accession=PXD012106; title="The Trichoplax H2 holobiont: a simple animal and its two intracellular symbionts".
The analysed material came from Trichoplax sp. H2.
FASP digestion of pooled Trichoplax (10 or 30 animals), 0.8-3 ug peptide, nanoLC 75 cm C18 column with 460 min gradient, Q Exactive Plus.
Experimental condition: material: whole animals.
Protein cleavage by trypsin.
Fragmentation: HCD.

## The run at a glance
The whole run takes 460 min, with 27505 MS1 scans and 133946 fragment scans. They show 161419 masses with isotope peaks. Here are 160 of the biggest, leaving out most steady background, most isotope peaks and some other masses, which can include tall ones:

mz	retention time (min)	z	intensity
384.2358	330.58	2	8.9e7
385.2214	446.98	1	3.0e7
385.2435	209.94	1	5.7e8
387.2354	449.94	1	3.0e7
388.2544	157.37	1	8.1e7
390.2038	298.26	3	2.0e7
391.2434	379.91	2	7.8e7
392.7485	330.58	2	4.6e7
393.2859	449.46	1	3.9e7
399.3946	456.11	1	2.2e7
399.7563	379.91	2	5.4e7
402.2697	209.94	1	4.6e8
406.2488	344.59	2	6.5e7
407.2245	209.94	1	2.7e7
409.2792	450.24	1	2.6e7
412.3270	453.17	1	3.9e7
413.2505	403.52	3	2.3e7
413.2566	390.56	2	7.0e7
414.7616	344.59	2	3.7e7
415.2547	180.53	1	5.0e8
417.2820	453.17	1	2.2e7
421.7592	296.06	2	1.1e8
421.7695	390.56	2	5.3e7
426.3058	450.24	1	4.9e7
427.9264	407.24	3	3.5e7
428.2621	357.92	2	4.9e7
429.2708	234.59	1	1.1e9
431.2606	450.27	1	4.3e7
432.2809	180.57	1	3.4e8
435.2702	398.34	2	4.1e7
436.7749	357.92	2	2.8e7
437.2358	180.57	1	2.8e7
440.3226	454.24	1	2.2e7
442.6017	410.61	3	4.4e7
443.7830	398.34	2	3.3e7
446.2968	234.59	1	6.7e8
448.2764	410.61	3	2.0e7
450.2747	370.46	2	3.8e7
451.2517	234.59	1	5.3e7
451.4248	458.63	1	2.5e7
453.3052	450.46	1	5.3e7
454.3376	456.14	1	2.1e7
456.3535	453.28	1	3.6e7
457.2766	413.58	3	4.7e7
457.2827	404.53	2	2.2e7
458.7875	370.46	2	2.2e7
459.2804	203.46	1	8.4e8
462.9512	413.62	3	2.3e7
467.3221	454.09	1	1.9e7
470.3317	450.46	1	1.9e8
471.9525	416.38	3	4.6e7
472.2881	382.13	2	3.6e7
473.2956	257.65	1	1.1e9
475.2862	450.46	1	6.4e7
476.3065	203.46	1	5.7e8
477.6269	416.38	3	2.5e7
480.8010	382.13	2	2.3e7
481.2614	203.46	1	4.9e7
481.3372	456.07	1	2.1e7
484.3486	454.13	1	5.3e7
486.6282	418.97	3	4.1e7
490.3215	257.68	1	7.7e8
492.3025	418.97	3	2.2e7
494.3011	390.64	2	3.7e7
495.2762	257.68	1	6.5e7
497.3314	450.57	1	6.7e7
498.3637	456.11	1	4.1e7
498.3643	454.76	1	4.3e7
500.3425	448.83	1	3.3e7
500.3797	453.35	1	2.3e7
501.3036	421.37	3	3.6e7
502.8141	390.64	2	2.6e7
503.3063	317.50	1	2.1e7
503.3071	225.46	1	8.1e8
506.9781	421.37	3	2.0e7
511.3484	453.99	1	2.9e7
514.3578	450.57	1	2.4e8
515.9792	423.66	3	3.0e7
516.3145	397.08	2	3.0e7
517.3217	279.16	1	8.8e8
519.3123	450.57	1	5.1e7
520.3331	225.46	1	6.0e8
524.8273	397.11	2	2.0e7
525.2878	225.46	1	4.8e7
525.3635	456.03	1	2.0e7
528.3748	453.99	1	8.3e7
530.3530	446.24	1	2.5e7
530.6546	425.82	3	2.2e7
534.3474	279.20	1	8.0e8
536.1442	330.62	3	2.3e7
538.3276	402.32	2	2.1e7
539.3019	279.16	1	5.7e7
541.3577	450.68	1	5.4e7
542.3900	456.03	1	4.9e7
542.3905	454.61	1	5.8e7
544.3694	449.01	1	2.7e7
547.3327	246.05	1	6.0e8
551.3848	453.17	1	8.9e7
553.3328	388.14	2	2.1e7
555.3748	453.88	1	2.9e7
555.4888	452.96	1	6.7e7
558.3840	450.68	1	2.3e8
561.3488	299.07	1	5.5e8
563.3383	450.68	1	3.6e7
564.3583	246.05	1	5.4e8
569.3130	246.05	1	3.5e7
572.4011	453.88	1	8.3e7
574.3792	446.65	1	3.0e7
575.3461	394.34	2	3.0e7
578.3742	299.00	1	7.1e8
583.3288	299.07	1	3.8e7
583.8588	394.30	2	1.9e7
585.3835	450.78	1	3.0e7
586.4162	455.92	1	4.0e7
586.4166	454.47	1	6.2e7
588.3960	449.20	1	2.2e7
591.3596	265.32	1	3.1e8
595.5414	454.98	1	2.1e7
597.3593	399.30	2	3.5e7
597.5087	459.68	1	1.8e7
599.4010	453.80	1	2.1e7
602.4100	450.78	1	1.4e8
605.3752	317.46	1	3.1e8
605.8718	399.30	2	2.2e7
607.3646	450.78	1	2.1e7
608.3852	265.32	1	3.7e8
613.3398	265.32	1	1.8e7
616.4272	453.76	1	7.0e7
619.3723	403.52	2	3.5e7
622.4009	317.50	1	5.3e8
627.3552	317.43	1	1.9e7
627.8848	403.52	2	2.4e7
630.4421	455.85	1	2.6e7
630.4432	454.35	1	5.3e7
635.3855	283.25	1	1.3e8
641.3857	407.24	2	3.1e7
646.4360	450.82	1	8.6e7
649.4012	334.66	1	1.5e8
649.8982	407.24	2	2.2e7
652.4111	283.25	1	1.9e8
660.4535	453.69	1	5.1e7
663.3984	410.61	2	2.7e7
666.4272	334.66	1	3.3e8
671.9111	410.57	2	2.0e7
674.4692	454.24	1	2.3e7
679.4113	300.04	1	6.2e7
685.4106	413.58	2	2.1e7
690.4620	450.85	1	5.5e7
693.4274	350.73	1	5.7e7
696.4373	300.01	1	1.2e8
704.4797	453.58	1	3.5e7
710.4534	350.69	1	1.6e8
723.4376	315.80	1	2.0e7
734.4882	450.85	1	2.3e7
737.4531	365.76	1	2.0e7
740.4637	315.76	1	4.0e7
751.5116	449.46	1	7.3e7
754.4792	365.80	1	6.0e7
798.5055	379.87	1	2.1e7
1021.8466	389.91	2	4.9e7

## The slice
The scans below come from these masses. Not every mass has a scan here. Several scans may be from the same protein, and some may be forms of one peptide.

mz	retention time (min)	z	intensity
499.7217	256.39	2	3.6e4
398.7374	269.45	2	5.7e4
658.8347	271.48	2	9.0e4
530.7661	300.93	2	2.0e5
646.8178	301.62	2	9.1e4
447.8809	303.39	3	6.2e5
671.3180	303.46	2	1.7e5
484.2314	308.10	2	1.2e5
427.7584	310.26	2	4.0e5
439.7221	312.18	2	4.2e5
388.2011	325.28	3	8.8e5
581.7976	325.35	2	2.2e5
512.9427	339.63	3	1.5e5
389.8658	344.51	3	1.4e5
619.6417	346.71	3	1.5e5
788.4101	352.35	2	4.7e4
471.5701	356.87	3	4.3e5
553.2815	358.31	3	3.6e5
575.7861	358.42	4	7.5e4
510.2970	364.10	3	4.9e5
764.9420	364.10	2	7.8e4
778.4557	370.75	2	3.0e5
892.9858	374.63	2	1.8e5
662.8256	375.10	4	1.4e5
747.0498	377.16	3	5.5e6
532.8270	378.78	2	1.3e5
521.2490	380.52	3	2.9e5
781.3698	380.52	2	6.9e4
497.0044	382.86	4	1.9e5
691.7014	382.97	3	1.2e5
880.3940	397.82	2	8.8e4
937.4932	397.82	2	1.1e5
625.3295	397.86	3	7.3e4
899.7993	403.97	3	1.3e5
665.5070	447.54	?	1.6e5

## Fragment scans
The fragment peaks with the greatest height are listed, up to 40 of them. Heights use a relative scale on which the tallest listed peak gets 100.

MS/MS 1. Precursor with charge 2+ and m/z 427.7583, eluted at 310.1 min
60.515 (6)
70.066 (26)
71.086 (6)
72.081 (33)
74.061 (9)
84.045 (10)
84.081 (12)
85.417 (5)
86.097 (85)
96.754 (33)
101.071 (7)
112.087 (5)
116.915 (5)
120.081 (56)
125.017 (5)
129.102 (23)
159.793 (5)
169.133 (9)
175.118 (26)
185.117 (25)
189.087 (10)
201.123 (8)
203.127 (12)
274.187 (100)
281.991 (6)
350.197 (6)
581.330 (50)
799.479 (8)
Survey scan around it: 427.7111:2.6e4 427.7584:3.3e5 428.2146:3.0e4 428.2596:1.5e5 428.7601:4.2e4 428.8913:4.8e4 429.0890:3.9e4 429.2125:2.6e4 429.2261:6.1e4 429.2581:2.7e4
Proposed peptide: none found

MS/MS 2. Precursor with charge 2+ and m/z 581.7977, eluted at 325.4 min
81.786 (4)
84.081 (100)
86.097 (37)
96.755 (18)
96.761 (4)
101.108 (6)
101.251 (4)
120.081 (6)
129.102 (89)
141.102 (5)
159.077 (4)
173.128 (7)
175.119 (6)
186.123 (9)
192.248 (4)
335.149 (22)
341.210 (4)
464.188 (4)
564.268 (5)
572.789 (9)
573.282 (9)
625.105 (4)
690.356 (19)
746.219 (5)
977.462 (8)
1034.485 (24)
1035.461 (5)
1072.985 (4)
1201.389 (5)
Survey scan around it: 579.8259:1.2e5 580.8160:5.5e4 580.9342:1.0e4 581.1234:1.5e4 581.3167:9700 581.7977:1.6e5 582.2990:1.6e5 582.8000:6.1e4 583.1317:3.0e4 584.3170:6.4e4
Proposed peptide: KGTGEILEC[Carbamidomethyl]R, 99%
Peak annotations: y(1) 175.119; y(2) 335.149; y(3) 464.188; y(5) 690.356; y(8) 977.462; y(9) 1034.485; b(2) 186.123; a(1) 101.108; prec-H2O^2 572.789; prec-NH3^2 573.282; immonium K-NH3 84.081; immonium L/I 86.097

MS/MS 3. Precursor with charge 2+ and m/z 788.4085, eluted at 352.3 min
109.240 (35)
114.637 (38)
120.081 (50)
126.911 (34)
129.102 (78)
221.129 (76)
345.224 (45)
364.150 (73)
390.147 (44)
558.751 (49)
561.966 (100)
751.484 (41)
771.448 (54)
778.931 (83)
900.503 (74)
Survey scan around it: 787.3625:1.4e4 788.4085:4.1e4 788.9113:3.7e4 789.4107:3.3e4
Proposed peptide: TFDAQLEGQIQGLR, 90%
Peak annotations: y(3) 345.224; y(7) 771.448; y(8) 900.503; b(3) 364.150; a(2) 221.129; immonium F 120.081

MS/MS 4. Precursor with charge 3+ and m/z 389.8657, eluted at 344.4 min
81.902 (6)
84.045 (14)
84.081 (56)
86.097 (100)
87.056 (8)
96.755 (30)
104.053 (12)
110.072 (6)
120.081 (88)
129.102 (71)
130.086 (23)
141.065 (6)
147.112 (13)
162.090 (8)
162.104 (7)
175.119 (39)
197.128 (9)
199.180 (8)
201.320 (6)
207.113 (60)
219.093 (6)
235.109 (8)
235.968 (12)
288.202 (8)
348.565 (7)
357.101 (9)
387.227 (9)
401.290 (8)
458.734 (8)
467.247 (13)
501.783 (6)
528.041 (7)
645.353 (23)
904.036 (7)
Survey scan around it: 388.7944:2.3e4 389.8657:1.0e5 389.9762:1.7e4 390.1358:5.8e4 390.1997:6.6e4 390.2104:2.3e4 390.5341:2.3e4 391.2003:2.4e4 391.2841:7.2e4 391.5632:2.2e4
Proposed peptide: SFC[Carbamidomethyl]KDEIIR, 99%
Peak annotations: y(1) 175.119; y(2) 288.202; y(3) 401.290; y(5) 645.353; y(6)^2 387.227; y(7)^2 467.247; b(2) 235.109; y(7)-NH3^2 458.734; a(2) 207.113; immonium E-H2O 84.045; immonium K-NH3 84.081; immonium L/I 86.097; immonium F 120.081

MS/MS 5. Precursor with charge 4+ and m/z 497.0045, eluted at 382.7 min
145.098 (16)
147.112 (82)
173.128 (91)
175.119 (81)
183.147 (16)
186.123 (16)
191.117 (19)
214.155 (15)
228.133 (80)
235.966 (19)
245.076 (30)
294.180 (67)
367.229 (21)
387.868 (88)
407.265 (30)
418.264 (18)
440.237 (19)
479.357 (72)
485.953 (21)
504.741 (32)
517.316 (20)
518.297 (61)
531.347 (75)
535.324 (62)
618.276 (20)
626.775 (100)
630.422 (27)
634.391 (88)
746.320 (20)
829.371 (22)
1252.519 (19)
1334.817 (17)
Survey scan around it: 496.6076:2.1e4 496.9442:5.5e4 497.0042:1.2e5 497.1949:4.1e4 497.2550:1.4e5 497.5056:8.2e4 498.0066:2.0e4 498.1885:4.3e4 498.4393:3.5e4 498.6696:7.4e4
Proposed peptide: VGKDHELNDEDVVQIFK, 90%
Peak annotations: y(1) 147.112; y(2) 294.180; y(3) 407.265; y(4) 535.324; y(5) 634.391; y(6)^2 367.229; b(9)^2 504.741; b(11)^2 626.775; y(4)-H2O 517.316; y(4)-NH3 518.297; GK internal 186.123; LN internal 228.133; DE internal 245.076

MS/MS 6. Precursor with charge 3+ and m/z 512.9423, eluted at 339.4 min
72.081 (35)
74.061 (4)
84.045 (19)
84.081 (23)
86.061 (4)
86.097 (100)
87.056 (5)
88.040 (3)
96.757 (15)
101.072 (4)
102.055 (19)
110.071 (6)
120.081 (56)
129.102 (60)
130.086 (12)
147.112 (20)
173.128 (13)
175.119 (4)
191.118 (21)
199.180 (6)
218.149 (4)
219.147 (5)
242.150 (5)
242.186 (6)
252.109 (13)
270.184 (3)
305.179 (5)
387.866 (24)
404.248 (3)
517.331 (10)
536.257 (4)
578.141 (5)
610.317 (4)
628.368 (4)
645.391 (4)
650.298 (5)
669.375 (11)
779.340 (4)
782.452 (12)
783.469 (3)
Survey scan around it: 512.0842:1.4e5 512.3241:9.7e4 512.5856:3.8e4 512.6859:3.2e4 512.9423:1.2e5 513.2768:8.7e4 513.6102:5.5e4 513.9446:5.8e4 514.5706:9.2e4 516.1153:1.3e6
Proposed peptide: NHIGNNEIQIVSAK, 99%
Peak annotations: y(1) 147.112; y(1)^2 74.061; y(2) 218.149; y(3) 305.179; y(4) 404.248; y(5) 517.331; y(6) 645.391; b(2) 252.109; b(5) 536.257; b(6) 650.298; b(7) 779.340; y(1)-H2O 129.102; y(1)-NH3 130.086; y(6)-NH3 628.368; a(1) 87.056; IQ internal 242.150; immonium V 72.081; immonium E-H2O 84.045; immonium K-NH3 84.081; immonium L/I 86.097; immonium Q 101.072; immonium E 102.055; immonium H 110.071

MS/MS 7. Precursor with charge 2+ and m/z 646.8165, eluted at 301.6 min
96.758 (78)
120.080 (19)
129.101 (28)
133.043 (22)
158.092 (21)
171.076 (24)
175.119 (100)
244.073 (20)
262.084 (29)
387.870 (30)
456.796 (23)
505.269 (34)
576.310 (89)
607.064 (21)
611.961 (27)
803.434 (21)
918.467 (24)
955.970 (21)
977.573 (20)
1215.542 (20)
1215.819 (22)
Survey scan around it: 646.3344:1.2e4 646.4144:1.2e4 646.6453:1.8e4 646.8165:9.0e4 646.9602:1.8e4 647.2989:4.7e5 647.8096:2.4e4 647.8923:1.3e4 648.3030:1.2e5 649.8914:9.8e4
Proposed peptide: C[Carbamidomethyl]TLDNIAGSVSR, 99%
Peak annotations: y(1) 175.119; y(5) 505.269; y(6) 576.310; y(8) 803.434; y(9) 918.467; b(2) 262.084; y(1)-NH3 158.092; b(2)-H2O 244.073; a(1) 133.043

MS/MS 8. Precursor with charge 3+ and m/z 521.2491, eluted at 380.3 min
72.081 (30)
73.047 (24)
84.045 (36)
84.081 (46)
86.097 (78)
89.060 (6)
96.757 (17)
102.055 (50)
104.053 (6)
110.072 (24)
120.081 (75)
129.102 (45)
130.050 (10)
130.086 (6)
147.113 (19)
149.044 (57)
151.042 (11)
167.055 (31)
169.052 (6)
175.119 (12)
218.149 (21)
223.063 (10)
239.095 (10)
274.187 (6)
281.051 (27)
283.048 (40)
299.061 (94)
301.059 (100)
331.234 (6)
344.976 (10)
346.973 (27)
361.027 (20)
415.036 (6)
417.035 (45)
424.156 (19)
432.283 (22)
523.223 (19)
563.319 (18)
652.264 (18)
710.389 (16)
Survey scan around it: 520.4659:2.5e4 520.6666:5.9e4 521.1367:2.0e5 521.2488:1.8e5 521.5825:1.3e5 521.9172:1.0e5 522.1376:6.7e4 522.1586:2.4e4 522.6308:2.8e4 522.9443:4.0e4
Proposed peptide: DGHNVEEAFMTLAK, 99%
Peak annotations: y(1) 147.113; y(2) 218.149; y(3) 331.234; y(4) 432.283; y(5) 563.319; y(6) 710.389; b(4) 424.156; b(5) 523.223; b(6) 652.264; y(1)-H2O 129.102; y(1)-NH3 130.086; immonium V 72.081; immonium E-H2O 84.045; immonium K-NH3 84.081; immonium L/I 86.097; immonium E 102.055; immonium M 104.053; immonium H 110.072; immonium F 120.081

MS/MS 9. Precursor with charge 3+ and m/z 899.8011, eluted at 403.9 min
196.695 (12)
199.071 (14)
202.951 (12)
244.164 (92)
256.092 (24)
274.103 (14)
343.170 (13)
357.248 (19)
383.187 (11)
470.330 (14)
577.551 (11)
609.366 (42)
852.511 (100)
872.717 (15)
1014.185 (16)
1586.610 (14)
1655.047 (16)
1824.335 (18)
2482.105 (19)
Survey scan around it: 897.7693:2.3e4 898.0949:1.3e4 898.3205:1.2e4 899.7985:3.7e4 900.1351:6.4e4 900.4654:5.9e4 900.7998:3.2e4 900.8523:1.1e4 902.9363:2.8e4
Proposed peptide: DTGLTEDDVSSILASNNLPDGLLLPK, 60%
Peak annotations: y(2) 244.164; y(3) 357.248; y(4) 470.330; y(8) 852.511; b(3) 274.103; b(2)-H2O 199.071; b(3)-H2O 256.092; LPDG internal 383.187

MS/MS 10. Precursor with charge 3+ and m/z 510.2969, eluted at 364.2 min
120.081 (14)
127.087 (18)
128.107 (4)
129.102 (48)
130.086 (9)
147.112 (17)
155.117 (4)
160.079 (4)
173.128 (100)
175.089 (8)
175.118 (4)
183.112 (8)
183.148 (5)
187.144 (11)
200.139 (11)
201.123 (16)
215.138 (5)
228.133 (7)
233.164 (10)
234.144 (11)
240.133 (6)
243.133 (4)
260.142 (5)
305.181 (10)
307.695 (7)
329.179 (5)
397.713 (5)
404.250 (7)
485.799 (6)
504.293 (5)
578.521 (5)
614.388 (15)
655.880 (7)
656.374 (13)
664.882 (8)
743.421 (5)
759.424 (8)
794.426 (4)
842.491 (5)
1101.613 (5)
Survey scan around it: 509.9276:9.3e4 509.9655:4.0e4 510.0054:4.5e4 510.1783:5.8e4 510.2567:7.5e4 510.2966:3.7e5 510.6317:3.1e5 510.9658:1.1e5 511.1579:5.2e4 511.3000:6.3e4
Proposed peptide: SIQVMKVEPIVASK, 99%
Peak annotations: y(1) 147.112; y(2) 234.144; y(3) 305.181; y(4) 404.250; y(6) 614.388; y(6)^2 307.695; y(7) 743.421; y(8) 842.491; y(9)^2 485.799; y(10) 1101.613; y(12)^2 664.882; b(2) 201.123; b(3) 329.179; y(1)-H2O 129.102; y(1)-NH3 130.086; y(12)-H2O^2 655.880; y(12)-NH3^2 656.374; b(2)-H2O 183.112; a(2) 173.128; prec-H2O^3 504.293; QV-CO internal 200.139; QV internal 228.133; MK internal 260.142

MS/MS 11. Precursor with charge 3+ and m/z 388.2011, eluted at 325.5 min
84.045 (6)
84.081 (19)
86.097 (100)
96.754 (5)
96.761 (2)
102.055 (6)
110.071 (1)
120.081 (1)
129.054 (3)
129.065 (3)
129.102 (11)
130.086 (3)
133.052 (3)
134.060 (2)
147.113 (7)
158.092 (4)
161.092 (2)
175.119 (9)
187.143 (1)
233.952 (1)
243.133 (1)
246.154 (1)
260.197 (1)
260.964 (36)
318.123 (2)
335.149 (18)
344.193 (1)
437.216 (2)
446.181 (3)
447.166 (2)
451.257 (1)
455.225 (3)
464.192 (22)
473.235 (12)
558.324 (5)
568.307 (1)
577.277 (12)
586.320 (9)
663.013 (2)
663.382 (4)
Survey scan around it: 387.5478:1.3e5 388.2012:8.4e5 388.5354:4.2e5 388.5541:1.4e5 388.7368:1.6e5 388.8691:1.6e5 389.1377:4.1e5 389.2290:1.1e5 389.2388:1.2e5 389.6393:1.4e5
Same neutral mass as scan 2, in a different charge state and at about the same time. The peaks in common include that scan's y(1), y(2) and y(3).
Proposed peptide: KGTGEILEC[Carbamidomethyl]R, 99%
Peak annotations: y(1) 175.119; y(2) 335.149; y(3) 464.192; y(4) 577.277; b(4) 344.193; b(5) 473.235; b(6) 586.320; y(1)-NH3 158.092; y(2)-NH3 318.123; y(3)-H2O 446.181; y(3)-NH3 447.166; b(5)-H2O 455.225; b(6)-H2O 568.307; a(6) 558.324; EI internal 243.133; immonium E-H2O 84.045; immonium K-NH3 84.081; immonium L/I 86.097; immonium E 102.055

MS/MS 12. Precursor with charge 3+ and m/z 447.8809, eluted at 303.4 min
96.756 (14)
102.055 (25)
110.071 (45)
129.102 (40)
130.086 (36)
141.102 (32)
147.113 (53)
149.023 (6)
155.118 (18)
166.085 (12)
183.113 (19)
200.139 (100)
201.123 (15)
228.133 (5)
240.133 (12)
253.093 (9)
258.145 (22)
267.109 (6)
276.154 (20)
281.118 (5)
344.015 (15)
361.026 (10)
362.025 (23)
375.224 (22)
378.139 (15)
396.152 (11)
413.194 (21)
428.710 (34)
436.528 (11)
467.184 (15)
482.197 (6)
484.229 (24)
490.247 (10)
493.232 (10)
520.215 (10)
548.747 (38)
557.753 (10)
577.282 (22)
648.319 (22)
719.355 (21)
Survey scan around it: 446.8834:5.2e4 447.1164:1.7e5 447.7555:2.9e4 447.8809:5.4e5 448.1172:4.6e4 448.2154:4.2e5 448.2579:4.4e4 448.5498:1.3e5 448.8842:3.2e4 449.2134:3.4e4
Proposed peptide: NIEEHAASDVEK, 99%
Peak annotations: y(1) 147.113; y(2) 276.154; y(3) 375.224; y(4) 490.247; y(5) 577.282; y(6) 648.319; y(7) 719.355; y(8)^2 428.710; y(9)^2 493.232; y(10)^2 557.753; b(2) 228.133; y(1)-H2O 129.102; y(1)-NH3 130.086; y(2)-H2O 258.145; y(9)-H2O^2 484.229; y(10)-H2O^2 548.747; a(2) 200.139; EH internal 267.109; EEH-H2O internal 378.139; EEH internal 396.152; EEHA internal 467.184; immonium E 102.055; immonium H 110.071

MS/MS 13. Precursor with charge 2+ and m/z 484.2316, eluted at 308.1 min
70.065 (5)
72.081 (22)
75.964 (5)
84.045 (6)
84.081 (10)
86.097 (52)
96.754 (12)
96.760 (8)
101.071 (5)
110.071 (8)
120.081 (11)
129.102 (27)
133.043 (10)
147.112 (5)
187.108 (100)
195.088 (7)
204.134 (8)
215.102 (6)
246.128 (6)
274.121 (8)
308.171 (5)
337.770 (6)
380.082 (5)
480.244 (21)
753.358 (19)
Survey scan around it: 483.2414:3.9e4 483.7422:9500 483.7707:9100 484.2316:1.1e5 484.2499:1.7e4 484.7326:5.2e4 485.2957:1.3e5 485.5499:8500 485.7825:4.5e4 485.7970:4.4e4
Proposed peptide: DVC[Carbamidomethyl]IFEGK, 95%
Peak annotations: y(1) 147.112; y(2) 204.134; y(4) 480.244; y(6) 753.358; b(2) 215.102; y(1)-H2O 129.102; a(2) 187.108; C[Carbamidomethyl]I-CO internal 246.128; C[Carbamidomethyl]I internal 274.121; immonium V 72.081; immonium E-H2O 84.045; immonium K-NH3 84.081; immonium L/I 86.097; immonium F 120.081; immonium C(cam) 133.043

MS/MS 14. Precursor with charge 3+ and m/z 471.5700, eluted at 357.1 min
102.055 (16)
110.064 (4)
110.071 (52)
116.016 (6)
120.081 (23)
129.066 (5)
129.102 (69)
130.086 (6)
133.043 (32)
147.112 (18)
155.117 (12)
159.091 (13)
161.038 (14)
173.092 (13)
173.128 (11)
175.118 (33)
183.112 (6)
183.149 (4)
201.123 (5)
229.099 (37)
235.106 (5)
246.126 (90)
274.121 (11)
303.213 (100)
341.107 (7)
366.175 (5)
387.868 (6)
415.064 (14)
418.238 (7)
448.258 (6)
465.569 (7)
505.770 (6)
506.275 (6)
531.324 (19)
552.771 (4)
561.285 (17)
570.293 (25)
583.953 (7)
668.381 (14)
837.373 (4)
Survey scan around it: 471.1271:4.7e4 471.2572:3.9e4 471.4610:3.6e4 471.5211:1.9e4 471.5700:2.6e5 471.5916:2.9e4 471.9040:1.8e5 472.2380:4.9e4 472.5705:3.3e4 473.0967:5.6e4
Proposed peptide: C[Carbamidomethyl]LEDNLHIDKR, 99%
Peak annotations: y(1) 175.118; y(2) 303.213; y(3) 418.238; y(4) 531.324; y(5) 668.381; y(7)^2 448.258; y(8)^2 505.770; y(9)^2 570.293; b(2) 274.121; y(9)-H2O^2 561.285; a(1) 133.043; a(2) 246.126; prec-H2O^3 465.569; HID internal 366.175; immonium E 102.055; immonium H 110.071; y(8)^2 isotope 506.275

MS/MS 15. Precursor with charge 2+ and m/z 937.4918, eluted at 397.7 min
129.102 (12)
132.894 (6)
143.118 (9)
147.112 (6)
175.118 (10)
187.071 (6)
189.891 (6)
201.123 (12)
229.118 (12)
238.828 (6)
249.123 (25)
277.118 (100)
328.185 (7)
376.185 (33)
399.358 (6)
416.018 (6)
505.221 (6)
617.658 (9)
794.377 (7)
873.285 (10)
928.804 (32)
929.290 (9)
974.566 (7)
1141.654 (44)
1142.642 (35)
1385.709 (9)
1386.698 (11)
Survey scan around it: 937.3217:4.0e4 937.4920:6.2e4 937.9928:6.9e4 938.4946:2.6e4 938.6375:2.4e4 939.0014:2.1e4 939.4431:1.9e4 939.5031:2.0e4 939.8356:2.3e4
Proposed peptide: FEVLDEPADVIASIDLK, 90%
Peak annotations: y(1) 147.112; y(11) 1141.654; y(13) 1385.709; b(2) 277.118; b(3) 376.185; y(1)-H2O 129.102; a(2) 249.123; AD internal 187.071; SI internal 201.123; EV internal 229.118; VLD internal 328.185

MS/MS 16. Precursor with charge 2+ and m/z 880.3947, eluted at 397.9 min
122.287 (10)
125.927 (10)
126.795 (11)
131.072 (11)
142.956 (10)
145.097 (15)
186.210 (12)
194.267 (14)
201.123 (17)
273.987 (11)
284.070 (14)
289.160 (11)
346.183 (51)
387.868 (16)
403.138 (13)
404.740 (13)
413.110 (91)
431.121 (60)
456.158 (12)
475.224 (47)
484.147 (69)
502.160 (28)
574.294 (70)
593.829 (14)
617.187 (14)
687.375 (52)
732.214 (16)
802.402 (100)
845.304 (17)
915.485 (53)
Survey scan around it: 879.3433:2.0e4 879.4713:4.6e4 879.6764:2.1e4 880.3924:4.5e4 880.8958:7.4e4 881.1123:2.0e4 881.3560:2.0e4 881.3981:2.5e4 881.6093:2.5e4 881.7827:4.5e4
Proposed peptide: C[Pyro-carbamidomethyl]DATADDLIDIVEGNR, 70%
Peak annotations: y(2) 289.160; y(3) 346.183; y(4) 475.224; y(5) 574.294; y(6) 687.375; y(7) 802.402; y(8) 915.485; b(4) 431.121; b(5) 502.160; b(6) 617.187; b(7) 732.214; b(8) 845.304; b(4)-H2O 413.110; b(5)-H2O 484.147

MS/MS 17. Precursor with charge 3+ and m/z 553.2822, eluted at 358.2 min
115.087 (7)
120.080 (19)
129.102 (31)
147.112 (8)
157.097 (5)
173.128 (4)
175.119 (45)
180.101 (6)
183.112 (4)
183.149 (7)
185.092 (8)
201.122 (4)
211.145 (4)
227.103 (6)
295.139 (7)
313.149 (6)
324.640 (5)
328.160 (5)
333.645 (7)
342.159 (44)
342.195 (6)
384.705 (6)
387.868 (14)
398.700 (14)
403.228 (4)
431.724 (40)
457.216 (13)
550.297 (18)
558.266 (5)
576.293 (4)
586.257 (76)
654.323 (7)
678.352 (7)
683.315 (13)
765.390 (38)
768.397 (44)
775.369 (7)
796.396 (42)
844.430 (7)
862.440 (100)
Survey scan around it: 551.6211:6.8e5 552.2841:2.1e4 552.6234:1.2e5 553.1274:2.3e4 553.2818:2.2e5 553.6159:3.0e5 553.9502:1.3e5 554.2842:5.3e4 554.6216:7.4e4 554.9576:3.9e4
Proposed peptide: GRENEPLPSQFIDR, 99%
Peak annotations: y(1) 175.119; y(3) 403.228; y(4) 550.297; y(5) 678.352; y(6) 765.390; y(7) 862.440; y(7)^2 431.724; b(4) 457.216; b(5) 586.257; b(6) 683.315; b(6)^2 342.159; b(7) 796.396; b(7)^2 398.700; y(7)-H2O 844.430; b(6)-NH3^2 333.645; a(5) 558.266; a(7) 768.397; PS-CO internal 157.097; PL-CO internal 183.149; PS internal 185.092; PL internal 211.145; EP internal 227.103; PSQ-H2O internal 295.139; PSQ internal 313.149; immonium F 120.080

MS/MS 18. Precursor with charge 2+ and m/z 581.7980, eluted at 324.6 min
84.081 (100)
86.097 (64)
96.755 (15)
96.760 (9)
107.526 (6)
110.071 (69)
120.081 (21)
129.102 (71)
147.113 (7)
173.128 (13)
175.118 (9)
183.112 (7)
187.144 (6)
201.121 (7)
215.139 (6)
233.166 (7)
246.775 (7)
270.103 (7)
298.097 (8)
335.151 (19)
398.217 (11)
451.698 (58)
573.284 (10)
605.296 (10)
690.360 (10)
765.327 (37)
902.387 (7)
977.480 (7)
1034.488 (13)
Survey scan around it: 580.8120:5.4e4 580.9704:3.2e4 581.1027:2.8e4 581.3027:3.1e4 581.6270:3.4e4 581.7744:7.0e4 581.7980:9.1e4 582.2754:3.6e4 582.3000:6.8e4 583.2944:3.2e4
Same precursor as scan 2. Shared peaks include scan 2's y(1), y(2), y(5), y(8) and y(9).
Proposed peptide: KGTGEILEC[Carbamidomethyl]R, 99%
Peak annotations: y(1) 175.118; y(2) 335.151; y(5) 690.360; y(8) 977.480; y(9) 1034.488; prec-NH3^2 573.284; immonium K-NH3 84.081; immonium L/I 86.097

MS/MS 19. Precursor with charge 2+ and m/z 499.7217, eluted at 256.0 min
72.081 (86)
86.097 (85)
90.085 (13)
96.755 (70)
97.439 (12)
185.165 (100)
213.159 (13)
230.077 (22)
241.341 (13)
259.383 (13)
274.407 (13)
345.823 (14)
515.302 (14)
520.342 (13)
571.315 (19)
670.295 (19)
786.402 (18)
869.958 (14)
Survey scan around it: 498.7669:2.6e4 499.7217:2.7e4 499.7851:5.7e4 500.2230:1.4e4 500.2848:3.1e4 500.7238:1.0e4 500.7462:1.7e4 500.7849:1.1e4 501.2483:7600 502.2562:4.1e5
Proposed peptide: NDVSFTC[Carbamidomethyl]R, 90%
Peak annotations: y(5) 670.295; b(2) 230.077; immonium V 72.081

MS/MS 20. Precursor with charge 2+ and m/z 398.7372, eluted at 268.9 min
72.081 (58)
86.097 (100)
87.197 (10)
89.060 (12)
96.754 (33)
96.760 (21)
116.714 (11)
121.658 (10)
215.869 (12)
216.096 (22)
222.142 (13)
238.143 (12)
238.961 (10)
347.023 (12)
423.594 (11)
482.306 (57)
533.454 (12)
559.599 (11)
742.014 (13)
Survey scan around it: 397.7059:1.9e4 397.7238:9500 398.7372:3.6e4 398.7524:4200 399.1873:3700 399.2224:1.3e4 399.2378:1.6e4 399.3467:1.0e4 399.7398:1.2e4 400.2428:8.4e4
Proposed peptide: NTVPIPR, 80%
Peak annotations: y(4) 482.306; b(2) 216.096; immonium V 72.081; immonium L/I 86.097

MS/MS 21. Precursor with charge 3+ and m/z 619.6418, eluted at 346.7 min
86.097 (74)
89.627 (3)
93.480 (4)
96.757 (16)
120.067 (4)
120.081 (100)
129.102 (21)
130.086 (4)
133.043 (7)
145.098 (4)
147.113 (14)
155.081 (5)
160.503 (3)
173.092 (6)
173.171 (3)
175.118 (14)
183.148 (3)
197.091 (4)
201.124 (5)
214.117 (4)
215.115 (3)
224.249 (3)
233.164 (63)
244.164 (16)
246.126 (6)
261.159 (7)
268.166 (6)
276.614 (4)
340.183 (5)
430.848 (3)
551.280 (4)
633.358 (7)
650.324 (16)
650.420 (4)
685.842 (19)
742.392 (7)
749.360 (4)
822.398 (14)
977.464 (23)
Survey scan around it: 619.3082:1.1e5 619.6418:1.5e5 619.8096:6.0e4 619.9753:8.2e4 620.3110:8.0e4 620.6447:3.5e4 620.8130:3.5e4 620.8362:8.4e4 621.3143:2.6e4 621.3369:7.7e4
Proposed peptide: VNC[Carbamidomethyl]IAPGPIADTEGMRR, 90%
Peak annotations: y(1) 175.118; y(12)^2 650.324; y(13)^2 685.842; y(15)^2 822.398; b(2) 214.117; b(2)-NH3 197.091; GPI internal 268.166; PGPIAD internal 551.280; immonium L/I 86.097; immonium C(cam) 133.043

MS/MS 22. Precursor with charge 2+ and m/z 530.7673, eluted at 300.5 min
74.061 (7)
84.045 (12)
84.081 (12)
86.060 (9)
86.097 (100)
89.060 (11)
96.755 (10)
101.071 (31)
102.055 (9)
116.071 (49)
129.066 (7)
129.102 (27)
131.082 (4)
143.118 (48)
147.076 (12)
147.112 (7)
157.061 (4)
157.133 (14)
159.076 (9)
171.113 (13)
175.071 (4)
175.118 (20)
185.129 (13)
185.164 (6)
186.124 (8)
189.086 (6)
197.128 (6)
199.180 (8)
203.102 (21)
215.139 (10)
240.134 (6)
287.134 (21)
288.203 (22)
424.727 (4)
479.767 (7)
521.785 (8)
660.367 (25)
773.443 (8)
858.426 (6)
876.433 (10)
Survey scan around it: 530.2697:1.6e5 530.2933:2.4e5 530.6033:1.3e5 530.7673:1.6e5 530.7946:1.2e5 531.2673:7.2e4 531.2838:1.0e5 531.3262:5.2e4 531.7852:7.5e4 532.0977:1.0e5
Proposed peptide: not identified

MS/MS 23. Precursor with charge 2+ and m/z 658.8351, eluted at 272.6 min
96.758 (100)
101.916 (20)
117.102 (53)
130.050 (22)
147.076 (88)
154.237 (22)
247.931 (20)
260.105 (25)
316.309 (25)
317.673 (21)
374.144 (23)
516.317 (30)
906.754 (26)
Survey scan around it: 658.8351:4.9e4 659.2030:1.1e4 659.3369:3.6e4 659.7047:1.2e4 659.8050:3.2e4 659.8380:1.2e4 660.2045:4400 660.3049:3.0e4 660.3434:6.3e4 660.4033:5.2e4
Proposed peptide: VC[Carbamidomethyl]NQALDKLQQ, 90%
Peak annotations: y(1) 147.076; y(4) 516.317; b(2) 260.105; b(3) 374.144; y(1)-NH3 130.050

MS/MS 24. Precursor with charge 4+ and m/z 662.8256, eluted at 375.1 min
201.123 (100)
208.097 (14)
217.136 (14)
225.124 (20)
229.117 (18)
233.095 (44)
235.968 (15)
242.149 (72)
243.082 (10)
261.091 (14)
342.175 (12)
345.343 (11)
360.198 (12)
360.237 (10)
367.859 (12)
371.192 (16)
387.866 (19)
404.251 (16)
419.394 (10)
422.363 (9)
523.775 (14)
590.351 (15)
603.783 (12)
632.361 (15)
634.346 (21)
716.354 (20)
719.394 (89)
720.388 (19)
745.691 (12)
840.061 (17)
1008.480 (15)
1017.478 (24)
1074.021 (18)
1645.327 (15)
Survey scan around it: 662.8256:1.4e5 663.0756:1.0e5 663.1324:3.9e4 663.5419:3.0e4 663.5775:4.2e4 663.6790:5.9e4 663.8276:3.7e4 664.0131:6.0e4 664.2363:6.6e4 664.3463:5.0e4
Proposed peptide: LQEMINNLKDEEEDNLSLDKEK picked at isotope +1, 45% or LQEMIN[Deamidated]NLKDEEEDNLSLDKEK, 5%
Peak annotations for the first candidate: y(3) 404.251; y(5) 632.361; y(6) 719.394; y(6)^2 360.198; b(2) 242.149; b(3) 371.192; b(17)^2 1008.480; b(2)-NH3 225.124; INN internal 342.175

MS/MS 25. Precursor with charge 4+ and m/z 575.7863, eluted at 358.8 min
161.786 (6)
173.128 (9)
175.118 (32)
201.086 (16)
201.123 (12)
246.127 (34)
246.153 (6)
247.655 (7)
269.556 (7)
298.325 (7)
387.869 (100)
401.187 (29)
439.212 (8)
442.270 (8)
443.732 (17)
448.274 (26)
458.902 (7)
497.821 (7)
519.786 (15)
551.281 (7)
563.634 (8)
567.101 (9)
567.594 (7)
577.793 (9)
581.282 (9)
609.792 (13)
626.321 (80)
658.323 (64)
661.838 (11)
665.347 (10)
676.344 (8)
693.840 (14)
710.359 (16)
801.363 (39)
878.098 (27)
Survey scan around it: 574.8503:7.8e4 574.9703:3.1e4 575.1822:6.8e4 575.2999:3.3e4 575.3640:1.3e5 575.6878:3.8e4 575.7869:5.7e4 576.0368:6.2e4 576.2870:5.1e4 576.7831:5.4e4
Proposed peptide: DGVRVNC[Carbamidomethyl]IAPGPIADTEGM[Oxidation]RR, 90%
Peak annotations: y(1) 175.118; y(10)^2 581.282; y(11)^2 609.792; y(12)^2 658.323; y(12)^3 439.212; y(13)^2 693.840; b(7) 801.363; b(7)^2 401.187; y(11)-CH4SO^2 577.793; y(12)-CH4SO^2 626.321; y(13)-CH4SO^2 661.838; PGPIAD internal 551.281

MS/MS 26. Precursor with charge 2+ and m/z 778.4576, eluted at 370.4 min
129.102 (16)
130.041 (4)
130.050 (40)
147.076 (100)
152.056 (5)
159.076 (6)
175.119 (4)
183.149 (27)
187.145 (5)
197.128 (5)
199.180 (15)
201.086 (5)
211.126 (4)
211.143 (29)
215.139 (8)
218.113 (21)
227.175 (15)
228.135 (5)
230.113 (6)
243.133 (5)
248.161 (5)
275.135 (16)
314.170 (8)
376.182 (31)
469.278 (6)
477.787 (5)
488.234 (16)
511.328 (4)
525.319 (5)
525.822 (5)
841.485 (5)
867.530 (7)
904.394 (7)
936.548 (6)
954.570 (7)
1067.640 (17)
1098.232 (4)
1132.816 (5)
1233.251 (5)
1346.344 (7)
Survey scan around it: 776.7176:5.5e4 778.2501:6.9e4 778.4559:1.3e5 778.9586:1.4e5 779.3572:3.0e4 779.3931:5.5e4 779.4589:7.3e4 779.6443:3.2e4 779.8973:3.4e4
Proposed peptide: ILLKGDNISLITGAQ, 99%
Peak annotations: y(1) 147.076; y(2) 218.113; y(3) 275.135; y(4) 376.182; b(2) 227.175; b(8) 867.530; b(9) 954.570; b(9)^2 477.787; b(10) 1067.640; y(1)-NH3 130.050; y(2)-NH3 201.086; b(9)-H2O 936.548; b(10)-H2O^2 525.319; a(2) 199.180; TG internal 159.076; IT-CO internal 187.145; IT-H2O internal 197.128; IT internal 215.139; NI internal 228.135; TGA internal 230.113; b(10)-H2O^2 isotope 525.822

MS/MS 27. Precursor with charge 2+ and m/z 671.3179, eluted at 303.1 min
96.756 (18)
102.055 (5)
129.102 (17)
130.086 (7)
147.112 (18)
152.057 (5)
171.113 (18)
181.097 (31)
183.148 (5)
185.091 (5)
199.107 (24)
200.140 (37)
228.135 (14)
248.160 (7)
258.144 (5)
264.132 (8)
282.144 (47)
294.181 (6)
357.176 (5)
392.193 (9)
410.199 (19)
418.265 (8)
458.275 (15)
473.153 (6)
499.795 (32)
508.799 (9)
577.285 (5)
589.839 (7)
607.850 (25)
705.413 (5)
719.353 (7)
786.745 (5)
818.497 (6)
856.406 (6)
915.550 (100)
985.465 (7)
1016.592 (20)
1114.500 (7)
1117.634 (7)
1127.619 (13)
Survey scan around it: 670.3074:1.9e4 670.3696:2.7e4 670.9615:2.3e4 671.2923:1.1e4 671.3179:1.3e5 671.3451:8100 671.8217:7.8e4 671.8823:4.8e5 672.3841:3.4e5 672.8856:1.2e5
Same neutral mass as scan 12, at another charge and at about the same time. Shared peaks include that scan's b(2), y(1), y(5) and y(7).
Proposed peptide: NIEEHAASDVEK, 99%
Peak annotations: y(1) 147.112; y(5) 577.285; y(7) 719.353; y(8) 856.406; y(9) 985.465; y(10) 1114.500; b(2) 228.135; b(3) 357.176; y(1)-H2O 129.102; y(1)-NH3 130.086; y(2)-H2O 258.144; a(2) 200.140; immonium E 102.055
Probable co-eluting peptide: GAPTTPLTSVAVTK, 2+, precursor 671.88. Ions: y(2) 248.160; y(4) 418.265; y(7) 705.413; y(8) 818.497; y(9) 915.550; y(10) 1016.592

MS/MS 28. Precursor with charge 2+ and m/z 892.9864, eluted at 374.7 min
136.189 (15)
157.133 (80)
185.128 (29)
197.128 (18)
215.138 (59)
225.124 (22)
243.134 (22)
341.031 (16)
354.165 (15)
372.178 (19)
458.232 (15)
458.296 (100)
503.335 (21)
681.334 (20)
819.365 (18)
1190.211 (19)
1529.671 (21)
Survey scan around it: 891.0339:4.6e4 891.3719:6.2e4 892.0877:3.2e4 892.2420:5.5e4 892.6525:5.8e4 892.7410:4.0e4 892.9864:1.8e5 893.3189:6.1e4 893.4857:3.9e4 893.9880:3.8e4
Proposed peptide: EIELESQALSNLPTIK, 60%
Peak annotations: y(4) 458.296; b(2) 243.134; b(3) 372.178; b(2)-H2O 225.124; b(3)-H2O 354.165; a(2) 215.138; AL-CO internal 157.133; AL internal 185.128

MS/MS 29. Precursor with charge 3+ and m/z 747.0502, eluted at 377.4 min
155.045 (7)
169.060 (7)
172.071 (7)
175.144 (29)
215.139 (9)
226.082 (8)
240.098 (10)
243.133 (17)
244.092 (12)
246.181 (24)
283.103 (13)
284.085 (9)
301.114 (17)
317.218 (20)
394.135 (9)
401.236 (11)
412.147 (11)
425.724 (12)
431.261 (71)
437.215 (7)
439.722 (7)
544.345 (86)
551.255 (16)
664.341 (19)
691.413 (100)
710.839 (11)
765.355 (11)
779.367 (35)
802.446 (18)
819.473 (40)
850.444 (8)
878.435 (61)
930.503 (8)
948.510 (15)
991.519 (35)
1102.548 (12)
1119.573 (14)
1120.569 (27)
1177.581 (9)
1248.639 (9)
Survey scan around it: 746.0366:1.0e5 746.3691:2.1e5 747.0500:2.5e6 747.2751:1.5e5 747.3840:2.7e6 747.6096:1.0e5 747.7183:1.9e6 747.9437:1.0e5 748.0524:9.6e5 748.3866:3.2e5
Proposed peptide: SIMSVMSVVWQVASHVHDVK, 20% or VGSHTPNINGNRGSALDFLNR, 5%
Peak annotations for the first candidate: y(2) 246.181; y(9) 991.519; y(10) 1119.573; b(10) 1120.569; b(10)-H2O 1102.548

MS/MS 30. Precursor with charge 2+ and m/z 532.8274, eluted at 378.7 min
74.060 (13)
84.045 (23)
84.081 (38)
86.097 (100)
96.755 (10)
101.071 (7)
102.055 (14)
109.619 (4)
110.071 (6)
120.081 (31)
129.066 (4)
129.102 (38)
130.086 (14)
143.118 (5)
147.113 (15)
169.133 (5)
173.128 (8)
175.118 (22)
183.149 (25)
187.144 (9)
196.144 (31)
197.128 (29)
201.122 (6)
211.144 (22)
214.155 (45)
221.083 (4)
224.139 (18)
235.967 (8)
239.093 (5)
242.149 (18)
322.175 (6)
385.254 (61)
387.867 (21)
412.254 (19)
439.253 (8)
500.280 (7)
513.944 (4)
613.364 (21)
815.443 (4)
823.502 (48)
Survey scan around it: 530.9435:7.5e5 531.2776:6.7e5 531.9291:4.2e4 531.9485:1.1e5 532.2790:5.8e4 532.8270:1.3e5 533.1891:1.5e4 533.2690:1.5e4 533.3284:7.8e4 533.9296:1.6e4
Proposed peptide: QLPLIDPLR, 99%
Peak annotations: y(1) 175.118; y(3) 385.254; y(4) 500.280; y(5) 613.364; y(7) 823.502; y(7)^2 412.254; b(2) 242.149; b(2)-H2O 224.139; b(3)-NH3 322.175; a(1) 101.071; a(2) 214.155; LP-CO internal 183.149; LP internal 211.144; PLID internal 439.253; immonium Q-NH3 84.045; immonium L/I 86.097

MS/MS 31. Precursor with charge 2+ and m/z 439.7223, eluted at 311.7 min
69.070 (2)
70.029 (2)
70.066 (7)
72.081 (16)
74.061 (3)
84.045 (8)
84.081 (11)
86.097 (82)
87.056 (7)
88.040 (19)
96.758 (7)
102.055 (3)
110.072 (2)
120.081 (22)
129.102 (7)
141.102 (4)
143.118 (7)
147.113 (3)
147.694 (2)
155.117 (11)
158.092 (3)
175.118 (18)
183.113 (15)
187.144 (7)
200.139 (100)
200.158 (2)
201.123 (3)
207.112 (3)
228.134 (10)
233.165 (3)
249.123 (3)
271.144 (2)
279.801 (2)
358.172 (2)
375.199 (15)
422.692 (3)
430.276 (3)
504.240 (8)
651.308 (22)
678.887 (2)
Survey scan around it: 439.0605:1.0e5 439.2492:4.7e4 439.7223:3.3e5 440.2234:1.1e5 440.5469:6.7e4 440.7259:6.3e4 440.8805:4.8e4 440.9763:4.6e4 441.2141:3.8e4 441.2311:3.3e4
Proposed peptide: NIFEAER, 95%
Peak annotations: y(1) 175.118; y(5) 651.308; b(2) 228.134; b(3) 375.199; b(4) 504.240; y(1)-NH3 158.092; b(3)-NH3 358.172; a(1) 87.056; a(2) 200.139; immonium E-H2O 84.045; immonium L/I 86.097; immonium E 102.055; immonium F 120.081

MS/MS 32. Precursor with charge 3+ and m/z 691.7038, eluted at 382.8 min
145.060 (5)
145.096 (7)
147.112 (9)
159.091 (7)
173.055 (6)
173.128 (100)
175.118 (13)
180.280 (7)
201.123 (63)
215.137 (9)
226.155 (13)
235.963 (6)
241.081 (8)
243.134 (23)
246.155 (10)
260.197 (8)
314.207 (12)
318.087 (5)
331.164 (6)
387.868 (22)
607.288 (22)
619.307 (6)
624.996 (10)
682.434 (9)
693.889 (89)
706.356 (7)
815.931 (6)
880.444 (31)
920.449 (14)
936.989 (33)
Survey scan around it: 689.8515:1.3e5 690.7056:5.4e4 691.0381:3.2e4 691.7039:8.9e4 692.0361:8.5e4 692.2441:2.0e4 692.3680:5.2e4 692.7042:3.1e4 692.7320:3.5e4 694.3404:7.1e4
Proposed peptide: SLLEEDPKLKDVVMTEAR, 99%
Peak annotations: y(1) 175.118; y(2) 246.155; y(5) 607.288; y(6) 706.356; y(8) 920.449; y(12)^2 693.889; y(14)^2 815.931; y(15)^2 880.444; y(16)^2 936.989; y(16)^3 624.996; b(2) 201.123; b(3) 314.207; a(2) 173.128; LE-CO internal 215.137; PK internal 226.155; LE internal 243.134

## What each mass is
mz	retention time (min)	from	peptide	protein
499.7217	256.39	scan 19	NDVSFTC[Carbamidomethyl]R	perl 1
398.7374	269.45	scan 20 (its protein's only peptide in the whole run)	NTVPIPR (uncertain)	PSP proline-rich domain-containing protein (B3RJS6), if the peptide is right (rests on one peptide)
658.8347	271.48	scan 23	VC[Carbamidomethyl]NQALDKLQQ	Serine/threonine kinase-like domain-containing protein STKLD1 (B3RNI9)
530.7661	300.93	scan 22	unassigned	-
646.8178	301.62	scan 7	C[Carbamidomethyl]TLDNIAGSVSR	perl 1
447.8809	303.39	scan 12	NIEEHAASDVEK	Uncharacterized protein (B3RU29)
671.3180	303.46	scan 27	NIEEHAASDVEK	Uncharacterized protein (B3RU29)
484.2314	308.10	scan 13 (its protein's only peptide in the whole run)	DVC[Carbamidomethyl]IFEGK	VWFC domain-containing protein (B3SCG0) (rests on one peptide)
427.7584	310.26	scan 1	unassigned	-
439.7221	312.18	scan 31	NIFEAER	Peroxisomal 2,4-dienoyl-CoA reductase [(3E)-enoyl-CoA-producing] (B3S9I0)
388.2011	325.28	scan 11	KGTGEILEC[Carbamidomethyl]R	60S ribosomal protein L18a (B3RIM5)
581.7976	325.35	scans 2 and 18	KGTGEILEC[Carbamidomethyl]R	60S ribosomal protein L18a (B3RIM5)
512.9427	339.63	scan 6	NHIGNNEIQIVSAK	Serine/threonine kinase-like domain-containing protein STKLD1 (B3RNI9)
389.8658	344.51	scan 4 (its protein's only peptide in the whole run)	SFC[Carbamidomethyl]KDEIIR	Coiled-coil domain-containing protein 93 (B3RT59) (rests on one peptide)
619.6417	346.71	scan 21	VNC[Carbamidomethyl]IAPGPIADTEGMRR	Peroxisomal 2,4-dienoyl-CoA reductase [(3E)-enoyl-CoA-producing] (B3S9I0)
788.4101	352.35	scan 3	TFDAQLEGQIQGLR	AH domain-containing protein (B3RXC6)
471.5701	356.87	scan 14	C[Carbamidomethyl]LEDNLHIDKR	Amino acid transporter (B3S4X4)
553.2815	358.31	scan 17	GRENEPLPSQFIDR	perl 1
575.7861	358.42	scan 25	DGVRVNC[Carbamidomethyl]IAPGPIADTEGM[Oxidation]RR	Peroxisomal 2,4-dienoyl-CoA reductase [(3E)-enoyl-CoA-producing] (B3S9I0)
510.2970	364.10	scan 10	SIQVMKVEPIVASK	60S ribosomal protein L18a (B3RIM5)
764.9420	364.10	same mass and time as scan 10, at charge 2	SIQVMKVEPIVASK	60S ribosomal protein L18a (B3RIM5)
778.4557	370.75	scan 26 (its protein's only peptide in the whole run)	ILLKGDNISLITGAQ	Small nuclear ribonucleoprotein E (B3RSZ9) (rests on one peptide)
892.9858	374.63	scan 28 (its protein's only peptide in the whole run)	EIELESQALSNLPTIK (uncertain)	Complement component 1 Q subcomponent-binding protein, mitochondrial (B3RYY9), if the peptide is right (rests on one peptide)
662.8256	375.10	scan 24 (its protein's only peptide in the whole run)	LQEMINNLKDEEEDNLSLDKEK picked at isotope +1 (only a guess)	Coiled-coil domain-containing protein 93 (B3RT59), if the peptide is right (rests on one peptide)
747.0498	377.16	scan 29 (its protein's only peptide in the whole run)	SIMSVMSVVWQVASHVHDVK (only a guess)	Uncharacterized protein (B3S5N6), if the peptide is right (rests on one peptide)
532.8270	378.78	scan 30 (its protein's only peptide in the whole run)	QLPLIDPLR	Fatty acid synthase (B3RY39) (rests on one peptide)
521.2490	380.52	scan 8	DGHNVEEAFMTLAK	Uncharacterized protein (B3RU29)
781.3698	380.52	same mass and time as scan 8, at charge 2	DGHNVEEAFMTLAK	Uncharacterized protein (B3RU29)
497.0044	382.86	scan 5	VGKDHELNDEDVVQIFK	OBG-type G domain-containing protein (B3S4A9)
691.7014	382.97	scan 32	SLLEEDPKLKDVVMTEAR	Cyclic nucleotide-binding domain-containing protein (B3RV15)
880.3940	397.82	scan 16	C[Pyro-carbamidomethyl]DATADDLIDIVEGNR (uncertain)	OBG-type G domain-containing protein (B3S4A9), if the peptide is right
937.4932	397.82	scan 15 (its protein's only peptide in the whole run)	FEVLDEPADVIASIDLK	Chitin-binding type-4 domain-containing protein (B3S1A9) (rests on one peptide)
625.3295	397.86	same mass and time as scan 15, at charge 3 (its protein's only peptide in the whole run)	FEVLDEPADVIASIDLK	Chitin-binding type-4 domain-containing protein (B3S1A9) (rests on one peptide)
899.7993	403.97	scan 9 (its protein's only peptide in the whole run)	DTGLTEDDVSSILASNNLPDGLLLPK (uncertain)	Citramalyl-CoA lyase, mitochondrial (B3RZI7), if the peptide is right (rests on one peptide)
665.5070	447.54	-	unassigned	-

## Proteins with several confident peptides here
- Scans 2, 10, 11 and 18: 2 peptides of 60S ribosomal protein L18a (TRIADDRAFT_63193, B3RIM5, Trichoplax adhaerens). These scans cover residues 55-64 and 122-135 of its 175 residues.
- Scans 6 and 23: 2 peptides of Serine/threonine kinase-like domain-containing protein STKLD1 (TRIADDRAFT_63635, B3RNI9, Trichoplax adhaerens). These scans cover residues 295-308 and 567-577 of its 577 residues.
- Scans 7, 17 and 19: 3 peptides of Perlecan-like perl 1 protein (perl 1, A0A0F6QN00, Trichoplax adhaerens). These scans cover residues 2117-2130, 3423-3434 and 3905-3912 of its 5292 residues.
- Scans 8, 12 and 27: 2 peptides of Uncharacterized protein (TRIADDRAFT_35761, B3RU29, Trichoplax adhaerens). These scans cover residues 105-116 and 154-167 of its 216 residues.
- Scans 21, 25 and 31: 3 peptides of Peroxisomal 2,4-dienoyl-CoA reductase [(3E)-enoyl-CoA-producing] (TRIADDRAFT_31628, B3S9I0, Trichoplax adhaerens). These scans cover residues 194-214 and 274-280 of its 289 residues.